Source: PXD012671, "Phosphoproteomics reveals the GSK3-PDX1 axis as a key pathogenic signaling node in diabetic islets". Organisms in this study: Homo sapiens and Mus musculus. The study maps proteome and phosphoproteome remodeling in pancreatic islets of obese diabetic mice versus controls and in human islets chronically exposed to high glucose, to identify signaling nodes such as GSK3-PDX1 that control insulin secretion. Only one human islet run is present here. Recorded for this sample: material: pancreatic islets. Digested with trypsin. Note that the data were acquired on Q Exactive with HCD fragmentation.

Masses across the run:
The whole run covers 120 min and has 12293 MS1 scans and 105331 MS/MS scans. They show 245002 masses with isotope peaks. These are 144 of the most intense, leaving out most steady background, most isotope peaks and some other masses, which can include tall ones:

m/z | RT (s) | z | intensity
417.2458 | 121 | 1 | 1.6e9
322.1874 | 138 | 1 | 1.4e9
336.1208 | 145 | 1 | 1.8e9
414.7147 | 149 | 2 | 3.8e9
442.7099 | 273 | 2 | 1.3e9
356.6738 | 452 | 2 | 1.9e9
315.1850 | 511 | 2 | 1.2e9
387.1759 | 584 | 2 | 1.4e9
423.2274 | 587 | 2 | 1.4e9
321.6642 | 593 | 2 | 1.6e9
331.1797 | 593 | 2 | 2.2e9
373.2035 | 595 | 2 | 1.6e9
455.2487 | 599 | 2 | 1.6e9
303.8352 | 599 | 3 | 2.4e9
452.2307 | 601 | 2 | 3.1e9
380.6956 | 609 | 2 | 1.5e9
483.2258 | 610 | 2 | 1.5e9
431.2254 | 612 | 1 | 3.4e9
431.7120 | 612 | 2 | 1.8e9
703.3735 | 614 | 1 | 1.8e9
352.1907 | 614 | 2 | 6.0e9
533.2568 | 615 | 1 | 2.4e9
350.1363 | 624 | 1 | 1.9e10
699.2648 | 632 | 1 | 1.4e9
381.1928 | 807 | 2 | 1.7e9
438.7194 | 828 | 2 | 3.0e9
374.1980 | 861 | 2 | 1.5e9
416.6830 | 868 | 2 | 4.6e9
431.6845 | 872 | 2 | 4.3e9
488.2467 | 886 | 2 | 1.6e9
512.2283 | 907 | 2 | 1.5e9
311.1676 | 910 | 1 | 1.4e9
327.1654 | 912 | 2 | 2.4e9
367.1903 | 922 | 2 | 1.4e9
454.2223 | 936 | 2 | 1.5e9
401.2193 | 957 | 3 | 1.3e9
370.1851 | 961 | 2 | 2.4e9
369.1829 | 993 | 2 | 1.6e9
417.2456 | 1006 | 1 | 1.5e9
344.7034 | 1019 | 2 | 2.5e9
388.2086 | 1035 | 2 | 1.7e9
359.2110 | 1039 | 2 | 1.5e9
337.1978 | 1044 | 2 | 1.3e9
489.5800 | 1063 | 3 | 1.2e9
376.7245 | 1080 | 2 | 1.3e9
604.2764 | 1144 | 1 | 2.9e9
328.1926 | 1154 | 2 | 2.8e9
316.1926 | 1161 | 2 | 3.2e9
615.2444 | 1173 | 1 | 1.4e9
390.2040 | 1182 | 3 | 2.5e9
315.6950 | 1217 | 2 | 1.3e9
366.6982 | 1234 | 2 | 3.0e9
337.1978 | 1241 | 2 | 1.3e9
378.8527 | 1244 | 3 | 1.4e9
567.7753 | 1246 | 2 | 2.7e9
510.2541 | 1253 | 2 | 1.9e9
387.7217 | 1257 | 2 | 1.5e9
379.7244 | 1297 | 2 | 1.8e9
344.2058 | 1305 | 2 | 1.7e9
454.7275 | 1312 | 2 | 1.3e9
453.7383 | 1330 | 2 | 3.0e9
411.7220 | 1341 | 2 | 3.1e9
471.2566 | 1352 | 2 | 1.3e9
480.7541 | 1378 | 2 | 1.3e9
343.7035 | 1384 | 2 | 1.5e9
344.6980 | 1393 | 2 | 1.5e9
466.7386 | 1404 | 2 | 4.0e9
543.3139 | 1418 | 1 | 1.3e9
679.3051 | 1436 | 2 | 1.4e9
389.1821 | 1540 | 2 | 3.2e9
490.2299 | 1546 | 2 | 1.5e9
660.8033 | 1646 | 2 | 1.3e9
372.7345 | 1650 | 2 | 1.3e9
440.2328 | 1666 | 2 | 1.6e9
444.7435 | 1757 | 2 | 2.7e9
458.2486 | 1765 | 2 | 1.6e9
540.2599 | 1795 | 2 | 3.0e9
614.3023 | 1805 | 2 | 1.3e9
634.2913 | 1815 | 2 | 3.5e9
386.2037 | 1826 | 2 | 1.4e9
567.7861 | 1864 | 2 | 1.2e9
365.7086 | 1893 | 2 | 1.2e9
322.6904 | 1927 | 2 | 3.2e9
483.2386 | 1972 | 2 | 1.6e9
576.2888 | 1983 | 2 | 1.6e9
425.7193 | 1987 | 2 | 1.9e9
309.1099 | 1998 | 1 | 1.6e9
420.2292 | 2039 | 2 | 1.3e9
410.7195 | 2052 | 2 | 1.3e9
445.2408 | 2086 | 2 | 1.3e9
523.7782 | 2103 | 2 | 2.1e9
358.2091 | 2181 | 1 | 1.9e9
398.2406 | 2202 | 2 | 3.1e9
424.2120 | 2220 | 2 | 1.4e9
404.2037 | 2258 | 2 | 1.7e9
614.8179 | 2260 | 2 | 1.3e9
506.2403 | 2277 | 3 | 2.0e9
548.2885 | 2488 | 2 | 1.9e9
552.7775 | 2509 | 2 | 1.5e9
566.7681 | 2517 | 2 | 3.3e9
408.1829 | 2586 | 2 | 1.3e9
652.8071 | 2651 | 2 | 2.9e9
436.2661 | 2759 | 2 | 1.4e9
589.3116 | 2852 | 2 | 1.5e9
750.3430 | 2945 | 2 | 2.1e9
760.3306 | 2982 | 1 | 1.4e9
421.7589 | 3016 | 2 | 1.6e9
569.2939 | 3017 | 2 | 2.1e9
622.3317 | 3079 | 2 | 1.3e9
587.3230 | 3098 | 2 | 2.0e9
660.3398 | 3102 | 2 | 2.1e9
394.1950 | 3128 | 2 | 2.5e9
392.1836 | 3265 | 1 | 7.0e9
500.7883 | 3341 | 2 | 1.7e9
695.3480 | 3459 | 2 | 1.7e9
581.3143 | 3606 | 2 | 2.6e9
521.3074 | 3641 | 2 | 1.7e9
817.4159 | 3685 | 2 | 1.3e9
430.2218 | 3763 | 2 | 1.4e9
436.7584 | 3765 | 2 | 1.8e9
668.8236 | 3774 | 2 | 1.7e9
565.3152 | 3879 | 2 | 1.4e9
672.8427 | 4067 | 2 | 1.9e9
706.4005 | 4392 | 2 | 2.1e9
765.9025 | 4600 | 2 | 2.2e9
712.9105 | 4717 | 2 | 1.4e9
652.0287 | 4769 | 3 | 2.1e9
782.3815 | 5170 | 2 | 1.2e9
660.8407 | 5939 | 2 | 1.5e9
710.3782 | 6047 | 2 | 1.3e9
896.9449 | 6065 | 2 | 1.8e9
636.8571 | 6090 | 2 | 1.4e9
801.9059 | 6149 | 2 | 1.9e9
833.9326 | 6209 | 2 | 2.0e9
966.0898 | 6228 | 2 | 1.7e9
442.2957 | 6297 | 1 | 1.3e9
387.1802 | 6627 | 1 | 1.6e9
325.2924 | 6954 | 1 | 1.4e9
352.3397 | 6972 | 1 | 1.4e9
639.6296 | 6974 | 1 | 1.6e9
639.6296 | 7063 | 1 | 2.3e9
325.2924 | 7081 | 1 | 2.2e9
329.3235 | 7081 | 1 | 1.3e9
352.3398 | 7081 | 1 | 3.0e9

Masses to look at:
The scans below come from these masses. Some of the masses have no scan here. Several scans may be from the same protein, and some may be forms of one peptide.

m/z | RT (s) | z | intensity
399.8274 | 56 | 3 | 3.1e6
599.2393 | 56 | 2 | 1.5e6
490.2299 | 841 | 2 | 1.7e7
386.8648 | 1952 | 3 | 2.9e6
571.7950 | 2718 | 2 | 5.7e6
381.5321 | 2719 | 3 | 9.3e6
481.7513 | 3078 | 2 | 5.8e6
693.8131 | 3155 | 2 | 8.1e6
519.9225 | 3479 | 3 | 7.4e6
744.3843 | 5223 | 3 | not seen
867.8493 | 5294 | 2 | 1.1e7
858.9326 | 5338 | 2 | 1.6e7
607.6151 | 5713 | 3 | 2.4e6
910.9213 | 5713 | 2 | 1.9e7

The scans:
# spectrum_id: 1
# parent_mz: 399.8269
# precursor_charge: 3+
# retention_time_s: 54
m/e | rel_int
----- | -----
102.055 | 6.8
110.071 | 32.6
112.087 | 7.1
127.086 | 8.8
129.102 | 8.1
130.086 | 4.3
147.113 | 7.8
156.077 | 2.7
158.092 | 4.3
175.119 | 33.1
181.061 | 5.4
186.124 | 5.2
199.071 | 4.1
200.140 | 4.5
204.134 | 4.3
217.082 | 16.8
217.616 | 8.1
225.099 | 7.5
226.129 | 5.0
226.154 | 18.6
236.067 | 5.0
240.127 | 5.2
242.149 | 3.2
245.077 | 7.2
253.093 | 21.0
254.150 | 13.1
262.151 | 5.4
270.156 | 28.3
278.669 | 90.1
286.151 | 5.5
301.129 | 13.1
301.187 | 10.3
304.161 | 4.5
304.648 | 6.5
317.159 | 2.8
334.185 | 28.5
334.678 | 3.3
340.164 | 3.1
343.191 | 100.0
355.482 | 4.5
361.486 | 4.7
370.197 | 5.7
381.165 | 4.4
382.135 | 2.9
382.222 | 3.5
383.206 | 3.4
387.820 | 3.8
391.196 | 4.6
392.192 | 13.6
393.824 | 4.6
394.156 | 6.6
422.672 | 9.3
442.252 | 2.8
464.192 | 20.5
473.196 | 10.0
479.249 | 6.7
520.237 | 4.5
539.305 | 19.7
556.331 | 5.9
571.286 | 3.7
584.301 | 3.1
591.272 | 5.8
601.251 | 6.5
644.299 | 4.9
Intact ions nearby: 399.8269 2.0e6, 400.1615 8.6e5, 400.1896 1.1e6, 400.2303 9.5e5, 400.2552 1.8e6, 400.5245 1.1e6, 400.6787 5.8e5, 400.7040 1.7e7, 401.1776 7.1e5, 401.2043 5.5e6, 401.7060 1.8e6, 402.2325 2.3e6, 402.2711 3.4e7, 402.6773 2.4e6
Possible peptides:
1) DHTGGEHC[Carbamidomethyl]ER, 0.99
Fragment annotation: 175.119 = y1, 304.161 = y2, 464.192 = y3, 601.251 = y4, 301.129 = y4(2+), 422.672 = y7(2+), 473.196 = y8(2+), 361.486 = y9(3+), 253.093 = b2, 158.092 = y1-NH3, 286.151 = y2-H2O, 225.099 = a2, 393.824 = precursor-H2O(3+), 102.055 = immonium E, 110.071 = immonium H, 112.087 = immonium R-NH3, 394.156 = precursor-H2O(3+)+i
Further peaks fit a co-eluting peptide: QRGHEAEESR, 3+, precursor 400.19. Ions: 262.151 = y2, 391.196 = y3, 479.249 = b4, 520.237 = y4, 591.272 = y5

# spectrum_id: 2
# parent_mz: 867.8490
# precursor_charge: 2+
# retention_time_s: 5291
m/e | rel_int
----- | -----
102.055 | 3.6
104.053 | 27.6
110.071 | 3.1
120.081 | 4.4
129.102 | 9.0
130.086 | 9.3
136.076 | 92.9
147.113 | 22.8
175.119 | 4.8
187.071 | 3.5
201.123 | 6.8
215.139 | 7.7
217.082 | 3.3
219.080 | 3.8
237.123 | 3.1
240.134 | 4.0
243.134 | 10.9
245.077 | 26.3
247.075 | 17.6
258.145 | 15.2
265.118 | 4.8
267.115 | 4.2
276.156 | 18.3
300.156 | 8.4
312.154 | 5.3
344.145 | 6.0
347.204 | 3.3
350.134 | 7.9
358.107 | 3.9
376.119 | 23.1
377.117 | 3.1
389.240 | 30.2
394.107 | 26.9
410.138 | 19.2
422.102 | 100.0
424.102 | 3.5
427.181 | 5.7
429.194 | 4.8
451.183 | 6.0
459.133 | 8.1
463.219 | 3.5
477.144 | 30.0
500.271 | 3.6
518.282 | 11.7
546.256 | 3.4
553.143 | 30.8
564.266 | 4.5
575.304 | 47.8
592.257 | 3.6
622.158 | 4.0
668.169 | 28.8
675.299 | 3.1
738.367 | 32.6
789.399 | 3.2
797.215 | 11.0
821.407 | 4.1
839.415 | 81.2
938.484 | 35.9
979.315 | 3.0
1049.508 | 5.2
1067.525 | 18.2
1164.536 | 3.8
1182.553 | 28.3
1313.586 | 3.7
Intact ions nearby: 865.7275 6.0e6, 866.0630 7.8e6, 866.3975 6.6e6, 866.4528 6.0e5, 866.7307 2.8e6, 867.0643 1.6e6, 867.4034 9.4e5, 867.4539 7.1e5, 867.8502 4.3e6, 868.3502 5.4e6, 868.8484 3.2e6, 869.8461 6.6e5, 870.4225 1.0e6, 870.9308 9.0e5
Possible peptides:
1) C[Pyro-carbamidomethyl]DYMDEVTYGELEK, 0.70
Fragment annotation: 147.113 = y1, 276.156 = y2, 389.240 = y3, 518.282 = y4, 575.304 = y5, 738.367 = y6, 839.415 = y7, 938.484 = y8, 1067.525 = y9, 1182.553 = y10, 1313.586 = y11, 422.102 = b3, 553.143 = b4, 668.169 = b5, 797.215 = b6, 129.102 = y1-H2O, 130.086 = y1-NH3, 258.145 = y2-H2O, 500.271 = y4-H2O, 821.407 = y7-H2O, 1049.508 = y9-H2O, 1164.536 = y10-H2O, 979.315 = b8-H2O, 394.107 = a3, 187.071 = internal-GE, 201.123 = internal-VT, 215.139 = internal-EL-CO, 217.082 = internal-DE-CO, 219.080 = internal-MD-CO, 237.123 = internal-TY-CO, 243.134 = internal-EL, 245.077 = internal-DE, 247.075 = internal-MD, 265.118 = internal-TY, 300.156 = internal-GEL, 344.145 = internal-DEV, 350.134 = internal-YGE, 358.107 = internal-MDE-H2O, 376.119 = internal-MDE, 410.138 = internal-DYM, 451.183 = internal-TYGE, 463.219 = internal-YGEL, 102.055 = immonium E, 104.053 = immonium M, 136.076 = immonium Y

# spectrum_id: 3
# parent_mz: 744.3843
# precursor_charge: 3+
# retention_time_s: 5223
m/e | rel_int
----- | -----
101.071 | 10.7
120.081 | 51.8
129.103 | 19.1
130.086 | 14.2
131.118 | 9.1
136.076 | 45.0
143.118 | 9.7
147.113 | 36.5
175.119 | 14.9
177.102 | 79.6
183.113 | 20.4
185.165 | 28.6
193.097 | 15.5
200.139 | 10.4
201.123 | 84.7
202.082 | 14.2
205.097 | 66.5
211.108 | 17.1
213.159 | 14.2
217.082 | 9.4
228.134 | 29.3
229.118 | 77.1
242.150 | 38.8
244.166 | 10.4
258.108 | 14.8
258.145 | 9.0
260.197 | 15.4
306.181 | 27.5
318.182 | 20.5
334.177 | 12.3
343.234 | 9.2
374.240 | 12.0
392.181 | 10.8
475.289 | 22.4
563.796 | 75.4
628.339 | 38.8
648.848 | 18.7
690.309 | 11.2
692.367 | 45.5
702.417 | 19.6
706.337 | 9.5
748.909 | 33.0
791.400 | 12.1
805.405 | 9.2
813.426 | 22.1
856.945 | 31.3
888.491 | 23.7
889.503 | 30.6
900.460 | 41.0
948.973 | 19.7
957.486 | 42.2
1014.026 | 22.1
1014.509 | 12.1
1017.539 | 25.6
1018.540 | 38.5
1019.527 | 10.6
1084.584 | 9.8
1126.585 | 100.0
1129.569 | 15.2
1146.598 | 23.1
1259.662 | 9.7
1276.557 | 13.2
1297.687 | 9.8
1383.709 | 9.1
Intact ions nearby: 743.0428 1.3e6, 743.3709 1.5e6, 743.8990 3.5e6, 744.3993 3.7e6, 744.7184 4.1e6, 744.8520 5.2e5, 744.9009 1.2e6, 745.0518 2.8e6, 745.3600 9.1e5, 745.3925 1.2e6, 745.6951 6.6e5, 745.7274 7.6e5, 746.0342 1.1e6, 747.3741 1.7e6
Possible peptides:
1) GFLNSSELSGLPAGPDREGSLK, 0.99
Fragment annotation: 147.113 = y1, 260.197 = y2, 1126.585 = y11, 563.796 = y11(2+), 648.848 = y13(2+), 1383.709 = y14, 692.367 = y14(2+), 748.909 = y15(2+), 813.426 = y16(2+), 856.945 = y17(2+), 900.460 = y18(2+), 957.486 = y19(2+), 1014.026 = y20(2+), 205.097 = b2, 318.182 = b3, 129.103 = y1-H2O, 130.086 = y1-NH3, 258.145 = y5-H2O(2+), 948.973 = y19-NH3(2+), 177.102 = a2, 183.113 = internal-LS-H2O, 200.139 = internal-LN-CO, 201.123 = internal-LS, 202.082 = internal-NS, 217.082 = internal-SE, 228.134 = internal-LN, 120.081 = immonium F
Further peaks fit a co-eluting peptide: EVIQEWNLTNIK, 2+, precursor 743.90. Ions: 229.118 = b2, 374.240 = y3, 475.289 = y4, 702.417 = y6, 888.491 = y7, 1017.539 = y8

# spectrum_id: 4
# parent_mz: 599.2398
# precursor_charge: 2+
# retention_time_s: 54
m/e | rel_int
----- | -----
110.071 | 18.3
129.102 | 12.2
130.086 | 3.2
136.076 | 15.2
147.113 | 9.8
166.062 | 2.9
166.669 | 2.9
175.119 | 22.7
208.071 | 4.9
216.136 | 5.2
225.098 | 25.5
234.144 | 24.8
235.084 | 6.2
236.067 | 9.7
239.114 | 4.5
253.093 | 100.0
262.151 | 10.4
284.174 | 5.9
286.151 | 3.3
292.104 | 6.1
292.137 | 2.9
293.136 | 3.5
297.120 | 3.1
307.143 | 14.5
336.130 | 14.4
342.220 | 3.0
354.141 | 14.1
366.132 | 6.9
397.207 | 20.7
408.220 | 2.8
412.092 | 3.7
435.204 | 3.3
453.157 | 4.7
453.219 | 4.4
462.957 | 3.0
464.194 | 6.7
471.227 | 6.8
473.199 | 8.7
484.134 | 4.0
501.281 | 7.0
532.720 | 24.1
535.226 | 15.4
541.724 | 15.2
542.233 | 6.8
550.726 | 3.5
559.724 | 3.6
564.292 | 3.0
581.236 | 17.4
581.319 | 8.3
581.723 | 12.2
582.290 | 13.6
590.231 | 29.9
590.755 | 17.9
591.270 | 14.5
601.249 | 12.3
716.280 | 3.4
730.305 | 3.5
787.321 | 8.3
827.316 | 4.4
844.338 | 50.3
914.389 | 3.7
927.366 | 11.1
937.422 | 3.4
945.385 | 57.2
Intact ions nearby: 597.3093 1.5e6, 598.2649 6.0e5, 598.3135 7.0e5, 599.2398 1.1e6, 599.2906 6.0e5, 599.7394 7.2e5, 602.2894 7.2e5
The same neutral mass as scan 1, at another charge and at about the same time. Recurring here: scan 1's b2, y1, y3, y4 and y8(2+).
Possible peptides:
1) DHTGGEHC[Carbamidomethyl]ER, 0.99
Fragment annotation: 175.119 = y1, 464.194 = y3, 601.249 = y4, 730.305 = y5, 787.321 = y6, 844.338 = y7, 945.385 = y8, 473.199 = y8(2+), 541.724 = y9(2+), 253.093 = b2, 354.141 = b3, 286.151 = y2-H2O, 827.316 = y7-NH3, 927.366 = y8-H2O, 532.720 = y9-H2O(2+), 235.084 = b2-H2O, 336.130 = b3-H2O, 716.280 = b7-H2O, 225.098 = a2, 590.231 = precursor-H2O(2+), 239.114 = internal-HT, 110.071 = immonium H

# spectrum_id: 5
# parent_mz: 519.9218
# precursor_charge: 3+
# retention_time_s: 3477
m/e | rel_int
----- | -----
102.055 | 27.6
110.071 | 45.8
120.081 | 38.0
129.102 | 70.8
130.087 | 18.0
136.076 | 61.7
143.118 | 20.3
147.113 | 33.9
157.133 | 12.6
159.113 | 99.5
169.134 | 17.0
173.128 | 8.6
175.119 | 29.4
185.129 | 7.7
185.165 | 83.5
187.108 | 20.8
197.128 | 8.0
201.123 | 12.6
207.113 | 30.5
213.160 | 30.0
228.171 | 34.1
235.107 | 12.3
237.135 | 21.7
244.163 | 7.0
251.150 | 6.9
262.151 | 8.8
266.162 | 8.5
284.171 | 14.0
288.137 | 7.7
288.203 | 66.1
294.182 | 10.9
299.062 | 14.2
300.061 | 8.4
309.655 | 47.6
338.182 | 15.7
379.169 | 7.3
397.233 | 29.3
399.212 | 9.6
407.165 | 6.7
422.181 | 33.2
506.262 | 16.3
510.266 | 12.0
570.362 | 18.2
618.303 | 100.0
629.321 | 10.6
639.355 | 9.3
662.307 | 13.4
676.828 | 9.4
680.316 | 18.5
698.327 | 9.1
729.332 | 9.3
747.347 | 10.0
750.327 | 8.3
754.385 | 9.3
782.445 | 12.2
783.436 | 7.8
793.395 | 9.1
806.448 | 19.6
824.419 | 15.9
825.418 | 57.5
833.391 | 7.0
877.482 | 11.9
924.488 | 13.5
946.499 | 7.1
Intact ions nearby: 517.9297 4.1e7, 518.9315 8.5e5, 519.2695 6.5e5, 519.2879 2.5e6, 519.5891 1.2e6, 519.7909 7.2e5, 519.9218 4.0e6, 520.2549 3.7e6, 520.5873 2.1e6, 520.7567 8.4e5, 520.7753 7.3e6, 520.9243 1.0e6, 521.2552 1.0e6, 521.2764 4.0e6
Possible peptides:
1) VHTWSSLEPVC[Carbamidomethyl]SR, 0.99
Fragment annotation: 175.119 = y1, 262.151 = y2, 422.181 = y3, 618.303 = y5, 309.655 = y5(2+), 747.347 = y6, 237.135 = b2, 338.182 = b3, 698.327 = b6, 729.332 = y6-H2O, 680.316 = b6-H2O, 793.395 = b7-H2O, 102.055 = immonium E, 110.071 = immonium H

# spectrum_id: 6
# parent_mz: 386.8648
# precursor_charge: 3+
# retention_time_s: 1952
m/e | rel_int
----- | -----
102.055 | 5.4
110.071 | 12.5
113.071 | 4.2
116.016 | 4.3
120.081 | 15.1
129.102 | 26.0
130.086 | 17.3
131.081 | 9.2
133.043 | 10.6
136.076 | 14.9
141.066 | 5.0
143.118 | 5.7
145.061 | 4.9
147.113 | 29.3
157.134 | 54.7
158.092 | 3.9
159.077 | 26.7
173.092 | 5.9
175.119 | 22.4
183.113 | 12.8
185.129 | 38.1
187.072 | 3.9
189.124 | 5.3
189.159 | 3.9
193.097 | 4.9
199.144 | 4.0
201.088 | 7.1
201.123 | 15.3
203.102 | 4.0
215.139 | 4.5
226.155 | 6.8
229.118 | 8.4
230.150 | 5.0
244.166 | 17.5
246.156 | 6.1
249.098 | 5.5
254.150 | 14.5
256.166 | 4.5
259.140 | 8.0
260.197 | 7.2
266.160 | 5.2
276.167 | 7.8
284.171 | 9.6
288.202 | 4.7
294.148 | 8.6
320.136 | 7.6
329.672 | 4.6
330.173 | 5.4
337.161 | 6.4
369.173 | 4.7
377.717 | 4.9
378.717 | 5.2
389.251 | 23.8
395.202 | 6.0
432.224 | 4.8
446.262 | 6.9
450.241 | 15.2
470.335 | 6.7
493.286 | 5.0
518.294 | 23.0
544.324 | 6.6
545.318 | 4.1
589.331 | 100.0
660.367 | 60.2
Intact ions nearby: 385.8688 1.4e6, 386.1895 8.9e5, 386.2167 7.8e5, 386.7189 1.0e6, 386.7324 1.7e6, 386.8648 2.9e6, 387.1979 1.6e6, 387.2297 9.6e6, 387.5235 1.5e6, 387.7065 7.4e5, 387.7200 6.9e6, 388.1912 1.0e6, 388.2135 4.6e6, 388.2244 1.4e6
Possible peptides:
1) QHALC[Carbamidomethyl]VGVM[Oxidation]K, 0.90
Fragment annotation: 147.113 = y1, 294.148 = y2, 337.161 = b3, 450.241 = b4, 129.102 = y1-H2O, 130.086 = y1-NH3, 230.150 = y2-CH4SO, 432.224 = y4-H2O, 249.098 = b2-NH3, 320.136 = b3-NH3, 110.071 = immonium H, 133.043 = immonium C(cam)

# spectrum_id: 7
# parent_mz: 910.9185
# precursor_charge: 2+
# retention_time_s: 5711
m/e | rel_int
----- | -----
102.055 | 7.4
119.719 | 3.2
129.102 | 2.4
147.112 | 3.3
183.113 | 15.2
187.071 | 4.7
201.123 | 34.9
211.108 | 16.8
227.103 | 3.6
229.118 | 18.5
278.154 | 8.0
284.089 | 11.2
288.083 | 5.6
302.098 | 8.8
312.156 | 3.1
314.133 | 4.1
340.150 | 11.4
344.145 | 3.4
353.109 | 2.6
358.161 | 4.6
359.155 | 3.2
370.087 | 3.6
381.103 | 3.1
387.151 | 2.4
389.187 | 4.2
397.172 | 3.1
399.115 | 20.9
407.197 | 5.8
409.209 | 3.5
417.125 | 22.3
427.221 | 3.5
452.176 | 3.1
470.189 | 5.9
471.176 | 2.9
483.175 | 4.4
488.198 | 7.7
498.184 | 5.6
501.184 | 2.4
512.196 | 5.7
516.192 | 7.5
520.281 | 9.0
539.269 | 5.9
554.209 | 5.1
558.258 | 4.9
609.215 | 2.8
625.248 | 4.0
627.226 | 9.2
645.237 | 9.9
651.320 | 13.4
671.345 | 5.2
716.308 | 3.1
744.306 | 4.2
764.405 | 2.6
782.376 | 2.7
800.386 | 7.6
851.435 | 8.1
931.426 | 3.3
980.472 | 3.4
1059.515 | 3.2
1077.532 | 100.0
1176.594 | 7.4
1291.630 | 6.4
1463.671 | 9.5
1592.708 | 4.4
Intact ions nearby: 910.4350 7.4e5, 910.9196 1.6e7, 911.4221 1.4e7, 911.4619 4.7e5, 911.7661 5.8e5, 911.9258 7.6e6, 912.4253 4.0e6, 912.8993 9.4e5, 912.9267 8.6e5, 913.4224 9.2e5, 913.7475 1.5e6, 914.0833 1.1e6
Possible peptides:
1) EVEGDDVPESIMLEMK, 0.99
Fragment annotation: 147.112 = y1, 278.154 = y2, 407.197 = y3, 520.281 = y4, 651.320 = y5, 764.405 = y6, 851.435 = y7, 980.472 = y8, 1077.532 = y9, 539.269 = y9(2+), 1176.594 = y10, 1291.630 = y11, 1463.671 = y13, 1592.708 = y14, 229.118 = b2, 358.161 = b3, 645.237 = b6, 744.306 = b7, 129.102 = y1-H2O, 389.187 = y3-H2O, 1059.515 = y9-H2O, 211.108 = b2-H2O, 340.150 = b3-H2O, 397.172 = b4-H2O, 512.196 = b5-H2O, 627.226 = b6-H2O, 102.055 = a1, 201.123 = a2, 716.308 = a7, 187.071 = internal-EG, 227.103 = internal-PE, 284.089 = internal-EGD-H2O, 288.083 = internal-GDD, 302.098 = internal-EGD, 312.156 = internal-DVP, 314.133 = internal-PES, 387.151 = internal-GDDV, 417.125 = internal-EGDD, 427.221 = internal-PESI, 558.258 = internal-PESIM, 671.345 = internal-PESIML

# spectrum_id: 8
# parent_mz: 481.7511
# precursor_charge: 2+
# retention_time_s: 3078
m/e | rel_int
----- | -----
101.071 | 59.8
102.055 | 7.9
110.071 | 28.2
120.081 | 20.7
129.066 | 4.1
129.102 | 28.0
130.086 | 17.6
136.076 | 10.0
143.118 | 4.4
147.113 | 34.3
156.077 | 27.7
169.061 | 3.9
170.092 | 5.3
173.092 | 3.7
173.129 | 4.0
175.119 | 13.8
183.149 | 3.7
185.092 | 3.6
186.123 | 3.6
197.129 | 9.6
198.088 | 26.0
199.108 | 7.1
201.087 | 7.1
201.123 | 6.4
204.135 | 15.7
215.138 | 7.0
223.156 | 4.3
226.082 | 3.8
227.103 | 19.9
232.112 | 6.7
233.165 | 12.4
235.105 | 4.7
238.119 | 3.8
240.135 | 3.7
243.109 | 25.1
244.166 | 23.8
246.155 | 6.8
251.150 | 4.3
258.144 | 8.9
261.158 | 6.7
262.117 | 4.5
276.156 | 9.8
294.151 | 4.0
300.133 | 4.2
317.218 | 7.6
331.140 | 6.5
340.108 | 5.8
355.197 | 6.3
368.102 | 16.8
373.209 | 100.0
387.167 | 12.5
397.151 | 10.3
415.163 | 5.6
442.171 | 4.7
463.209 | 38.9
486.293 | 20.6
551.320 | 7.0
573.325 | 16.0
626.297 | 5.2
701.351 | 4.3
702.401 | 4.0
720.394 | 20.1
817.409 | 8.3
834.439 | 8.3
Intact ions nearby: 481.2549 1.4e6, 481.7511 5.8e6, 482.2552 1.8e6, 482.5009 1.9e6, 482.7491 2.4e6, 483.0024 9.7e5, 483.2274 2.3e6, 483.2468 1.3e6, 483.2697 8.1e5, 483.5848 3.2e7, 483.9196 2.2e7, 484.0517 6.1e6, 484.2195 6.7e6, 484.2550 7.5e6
Possible peptides:
1) [Carbamidomethyl]-ANFSLPEK, 0.85
Fragment annotation: 147.113 = y1, 276.156 = y2, 373.209 = y3, 486.293 = y4, 573.325 = y5, 720.394 = y6, 834.439 = y7, 129.066 = b1, 243.109 = b2, 129.102 = y1-H2O, 130.086 = y1-NH3, 258.144 = y2-H2O, 355.197 = y3-H2O, 817.409 = y7-NH3, 226.082 = b2-NH3, 101.071 = a1, 173.129 = internal-SL-CO, 199.108 = internal-PE-CO, 201.123 = internal-SL, 227.103 = internal-PE, 262.117 = internal-NF, 102.055 = immonium E, 120.081 = immonium F

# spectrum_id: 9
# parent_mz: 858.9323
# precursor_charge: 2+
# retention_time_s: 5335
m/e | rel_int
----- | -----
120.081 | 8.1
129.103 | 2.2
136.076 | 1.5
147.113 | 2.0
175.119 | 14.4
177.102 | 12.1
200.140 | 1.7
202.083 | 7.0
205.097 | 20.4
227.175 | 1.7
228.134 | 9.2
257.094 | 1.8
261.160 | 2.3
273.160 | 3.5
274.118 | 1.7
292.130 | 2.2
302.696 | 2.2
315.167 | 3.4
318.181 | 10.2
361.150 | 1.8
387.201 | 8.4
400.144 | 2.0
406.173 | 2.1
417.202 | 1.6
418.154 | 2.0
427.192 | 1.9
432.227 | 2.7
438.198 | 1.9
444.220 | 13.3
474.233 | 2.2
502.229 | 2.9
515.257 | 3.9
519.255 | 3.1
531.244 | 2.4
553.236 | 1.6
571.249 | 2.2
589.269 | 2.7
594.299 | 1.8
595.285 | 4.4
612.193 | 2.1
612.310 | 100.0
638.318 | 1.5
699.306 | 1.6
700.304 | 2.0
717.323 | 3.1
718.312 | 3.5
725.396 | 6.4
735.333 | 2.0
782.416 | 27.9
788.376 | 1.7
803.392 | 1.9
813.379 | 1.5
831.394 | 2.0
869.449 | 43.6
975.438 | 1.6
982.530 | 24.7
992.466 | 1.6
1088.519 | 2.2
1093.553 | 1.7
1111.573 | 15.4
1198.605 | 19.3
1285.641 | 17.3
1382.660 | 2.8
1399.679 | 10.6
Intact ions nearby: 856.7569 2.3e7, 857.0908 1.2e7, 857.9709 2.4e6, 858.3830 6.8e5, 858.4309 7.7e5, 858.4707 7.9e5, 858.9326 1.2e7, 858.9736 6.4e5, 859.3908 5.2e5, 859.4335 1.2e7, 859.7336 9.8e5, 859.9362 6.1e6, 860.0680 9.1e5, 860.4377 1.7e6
Relative to scan 3, this peptide measures about 514.28 Da lighter. Recurring here: scan 3's b2 and b3. Moved by the same mass: scan 3's y11 to 612.310 (y6 here), y14 to 869.449 (y9 here).
Possible peptides:
1) GFLNSSELSGLPAGPDR, 0.99
Fragment annotation: 175.119 = y1, 387.201 = y3, 444.220 = y4, 515.257 = y5, 612.310 = y6, 725.396 = y7, 782.416 = y8, 869.449 = y9, 982.530 = y10, 1111.573 = y11, 1198.605 = y12, 1285.641 = y13, 1399.679 = y14, 205.097 = b2, 318.181 = b3, 432.227 = b4, 519.255 = b5, 735.333 = b7, 992.466 = b10, 427.192 = y4-NH3, 594.299 = y6-H2O, 595.285 = y6-NH3, 1093.553 = y11-H2O, 1382.660 = y14-NH3, 502.229 = b5-NH3, 717.323 = b7-H2O, 718.312 = b7-NH3, 831.394 = b8-NH3, 975.438 = b10-NH3, 1088.519 = b11-NH3, 177.102 = a2, 200.140 = internal-LN-CO, 202.083 = internal-NS, 228.134 = internal-LN, 261.160 = internal-FL, 315.167 = internal-LNS, 418.154 = internal-NSSE, 438.198 = internal-PAGPD, 120.081 = immonium F

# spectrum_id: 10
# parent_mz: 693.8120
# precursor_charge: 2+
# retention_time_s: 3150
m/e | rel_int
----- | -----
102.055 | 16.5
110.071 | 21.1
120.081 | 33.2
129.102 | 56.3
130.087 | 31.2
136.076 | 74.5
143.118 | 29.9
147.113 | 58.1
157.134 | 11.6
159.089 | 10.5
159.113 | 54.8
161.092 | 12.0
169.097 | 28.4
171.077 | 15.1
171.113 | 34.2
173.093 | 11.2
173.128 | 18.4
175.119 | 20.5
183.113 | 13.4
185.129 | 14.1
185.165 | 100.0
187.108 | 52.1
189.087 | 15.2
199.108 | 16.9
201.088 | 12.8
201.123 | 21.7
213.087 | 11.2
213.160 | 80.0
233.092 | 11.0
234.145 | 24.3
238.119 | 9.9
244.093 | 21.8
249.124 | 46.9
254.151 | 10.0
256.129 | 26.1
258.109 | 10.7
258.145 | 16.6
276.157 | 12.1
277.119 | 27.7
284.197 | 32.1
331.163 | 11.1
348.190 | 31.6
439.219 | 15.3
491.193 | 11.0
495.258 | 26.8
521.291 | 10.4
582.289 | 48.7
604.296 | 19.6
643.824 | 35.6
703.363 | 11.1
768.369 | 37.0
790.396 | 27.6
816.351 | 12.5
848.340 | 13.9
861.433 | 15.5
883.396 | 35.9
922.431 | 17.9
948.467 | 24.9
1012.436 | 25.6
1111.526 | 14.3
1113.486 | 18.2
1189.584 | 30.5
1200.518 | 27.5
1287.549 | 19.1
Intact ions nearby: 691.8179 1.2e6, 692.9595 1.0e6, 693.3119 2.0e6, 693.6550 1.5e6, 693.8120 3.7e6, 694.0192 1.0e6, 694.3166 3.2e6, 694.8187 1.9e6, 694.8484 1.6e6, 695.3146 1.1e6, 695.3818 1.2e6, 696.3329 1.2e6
Possible peptides:
1) VSSTEDWSFNSK, 0.99
Fragment annotation: 147.113 = y1, 234.145 = y2, 348.190 = y3, 495.258 = y4, 582.289 = y5, 768.369 = y6, 883.396 = y7, 1012.436 = y8, 1113.486 = y9, 1200.518 = y10, 1287.549 = y11, 187.108 = b2, 129.102 = y1-H2O, 130.087 = y1-NH3, 331.163 = y3-NH3, 169.097 = b2-H2O, 256.129 = b3-H2O, 159.113 = a2, 102.055 = immonium E, 120.081 = immonium F, 159.089 = immonium W

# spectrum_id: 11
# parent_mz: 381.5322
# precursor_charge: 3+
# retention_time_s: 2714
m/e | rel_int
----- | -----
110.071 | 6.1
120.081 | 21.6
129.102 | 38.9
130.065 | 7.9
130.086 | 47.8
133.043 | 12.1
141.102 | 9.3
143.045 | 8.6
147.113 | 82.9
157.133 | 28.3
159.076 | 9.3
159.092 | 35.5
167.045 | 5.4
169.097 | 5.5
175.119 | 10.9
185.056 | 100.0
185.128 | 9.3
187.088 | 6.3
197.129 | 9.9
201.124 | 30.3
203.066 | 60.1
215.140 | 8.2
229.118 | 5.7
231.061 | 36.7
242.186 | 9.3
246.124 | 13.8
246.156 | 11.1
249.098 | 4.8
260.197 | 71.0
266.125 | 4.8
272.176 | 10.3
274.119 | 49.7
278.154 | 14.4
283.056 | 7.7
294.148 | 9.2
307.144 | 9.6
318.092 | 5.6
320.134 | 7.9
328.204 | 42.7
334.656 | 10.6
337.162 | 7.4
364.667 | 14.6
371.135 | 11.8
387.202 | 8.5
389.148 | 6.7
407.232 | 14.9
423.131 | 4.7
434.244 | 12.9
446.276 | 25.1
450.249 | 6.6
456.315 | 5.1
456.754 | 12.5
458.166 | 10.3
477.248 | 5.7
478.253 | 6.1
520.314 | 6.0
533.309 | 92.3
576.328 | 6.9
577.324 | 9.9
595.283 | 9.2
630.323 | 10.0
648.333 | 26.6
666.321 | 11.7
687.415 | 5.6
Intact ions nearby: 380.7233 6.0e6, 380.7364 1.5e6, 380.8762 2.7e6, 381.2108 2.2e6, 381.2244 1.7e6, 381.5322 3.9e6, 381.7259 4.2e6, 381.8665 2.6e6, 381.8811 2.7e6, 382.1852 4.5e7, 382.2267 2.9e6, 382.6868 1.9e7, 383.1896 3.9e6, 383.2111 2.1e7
Relative to scan 6, the neutral mass is about 16.00 Da lighter. Shared peaks include scan 6's b3, b4 and y1. Shifted by that mass: that scan's y2 to 278.154.
Possible peptides:
1) QHALC[Carbamidomethyl]VGVMK, 0.99
Fragment annotation: 147.113 = y1, 278.154 = y2, 434.244 = y4, 533.309 = y5, 266.125 = b2, 337.162 = b3, 450.249 = b4, 129.102 = y1-H2O, 130.086 = y1-NH3, 249.098 = b2-NH3, 320.134 = b3-NH3, 110.071 = immonium H, 133.043 = immonium C(cam)

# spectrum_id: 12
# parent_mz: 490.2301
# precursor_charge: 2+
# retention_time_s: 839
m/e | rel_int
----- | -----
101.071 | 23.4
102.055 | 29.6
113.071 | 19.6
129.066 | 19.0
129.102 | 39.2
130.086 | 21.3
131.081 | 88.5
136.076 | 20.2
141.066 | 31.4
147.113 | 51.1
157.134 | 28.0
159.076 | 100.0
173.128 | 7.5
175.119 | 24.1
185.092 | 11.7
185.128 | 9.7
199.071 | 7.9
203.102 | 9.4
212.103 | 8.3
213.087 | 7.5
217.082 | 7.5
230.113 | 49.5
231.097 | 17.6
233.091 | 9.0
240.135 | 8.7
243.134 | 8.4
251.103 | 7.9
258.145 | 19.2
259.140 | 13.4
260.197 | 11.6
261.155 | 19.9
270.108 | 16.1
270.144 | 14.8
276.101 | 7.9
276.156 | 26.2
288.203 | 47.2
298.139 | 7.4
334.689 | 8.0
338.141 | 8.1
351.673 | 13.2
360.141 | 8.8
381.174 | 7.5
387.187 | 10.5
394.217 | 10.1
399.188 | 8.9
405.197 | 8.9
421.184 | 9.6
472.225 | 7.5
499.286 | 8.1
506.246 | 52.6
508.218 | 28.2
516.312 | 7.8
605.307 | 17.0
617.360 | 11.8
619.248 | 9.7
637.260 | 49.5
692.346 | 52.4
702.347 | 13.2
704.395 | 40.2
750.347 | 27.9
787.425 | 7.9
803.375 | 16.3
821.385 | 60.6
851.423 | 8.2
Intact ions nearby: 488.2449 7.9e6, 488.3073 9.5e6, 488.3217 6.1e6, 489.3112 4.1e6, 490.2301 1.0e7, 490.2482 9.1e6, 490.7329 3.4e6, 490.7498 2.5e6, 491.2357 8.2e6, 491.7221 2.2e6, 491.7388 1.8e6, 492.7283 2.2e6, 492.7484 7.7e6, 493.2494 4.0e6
Possible peptides:
1) GTESVTEEK, 0.90
Fragment annotation: 147.113 = y1, 276.156 = y2, 405.197 = y3, 506.246 = y4, 692.346 = y6, 821.385 = y7, 159.076 = b2, 129.102 = y1-H2O, 130.086 = y1-NH3, 258.145 = y2-H2O, 387.187 = y3-H2O, 803.375 = y7-H2O, 141.066 = b2-H2O, 270.108 = b3-H2O, 131.081 = a2, 199.071 = internal-ES-H2O, 203.102 = internal-TE-CO, 213.087 = internal-TE-H2O, 217.082 = internal-ES, 231.097 = internal-TE, 360.141 = internal-TEE, 102.055 = immonium E

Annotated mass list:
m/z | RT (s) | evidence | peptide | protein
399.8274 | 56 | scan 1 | DHTGGEHC[Carbamidomethyl]ER | LAMB2
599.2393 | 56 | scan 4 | DHTGGEHC[Carbamidomethyl]ER | LAMB2
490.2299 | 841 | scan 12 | GTESVTEEK | STAT6
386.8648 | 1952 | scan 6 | QHALC[Carbamidomethyl]VGVM[Oxidation]K | MCTS1 (or a close relative)
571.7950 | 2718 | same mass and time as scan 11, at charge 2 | QHALC[Carbamidomethyl]VGVMK | MCTS1 (or a close relative)
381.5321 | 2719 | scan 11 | QHALC[Carbamidomethyl]VGVMK | MCTS1 (or a close relative)
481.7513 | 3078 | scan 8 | [Carbamidomethyl]-ANFSLPEK | HNRNPUL2
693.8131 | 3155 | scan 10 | VSSTEDWSFNSK | MANBA
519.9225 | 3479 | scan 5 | VHTWSSLEPVC[Carbamidomethyl]SR | MANBA
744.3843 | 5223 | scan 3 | GFLNSSELSGLPAGPDREGSLK | TSFM
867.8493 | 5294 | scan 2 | C[Pyro-carbamidomethyl]DYMDEVTYGELEK (uncertain) | HNRNPUL2, if the peptide is right
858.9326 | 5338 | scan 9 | GFLNSSELSGLPAGPDR | TSFM
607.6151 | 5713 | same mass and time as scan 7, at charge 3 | EVEGDDVPESIMLEMK | HNRNPUL2
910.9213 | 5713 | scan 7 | EVEGDDVPESIMLEMK | HNRNPUL2

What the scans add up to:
- Scans 3 and 9: 2 peptides of Elongation factor Ts, mitochondrial (TSFM, P43897). These scans cover residues 162-183 of its 325 residues.
- Scans 5 and 10: 2 peptides of Beta-mannosidase (MANBA, O00462). These scans cover residues 569-580 and 722-734 of its 879 residues.
- Scans 7 and 8: 2 peptides of Heterogeneous nuclear ribonucleoprotein U-like protein 2 (HNRNPUL2, Q1KMD3). These scans cover residues 578-601 of its 747 residues. Scan 2 may belong here too.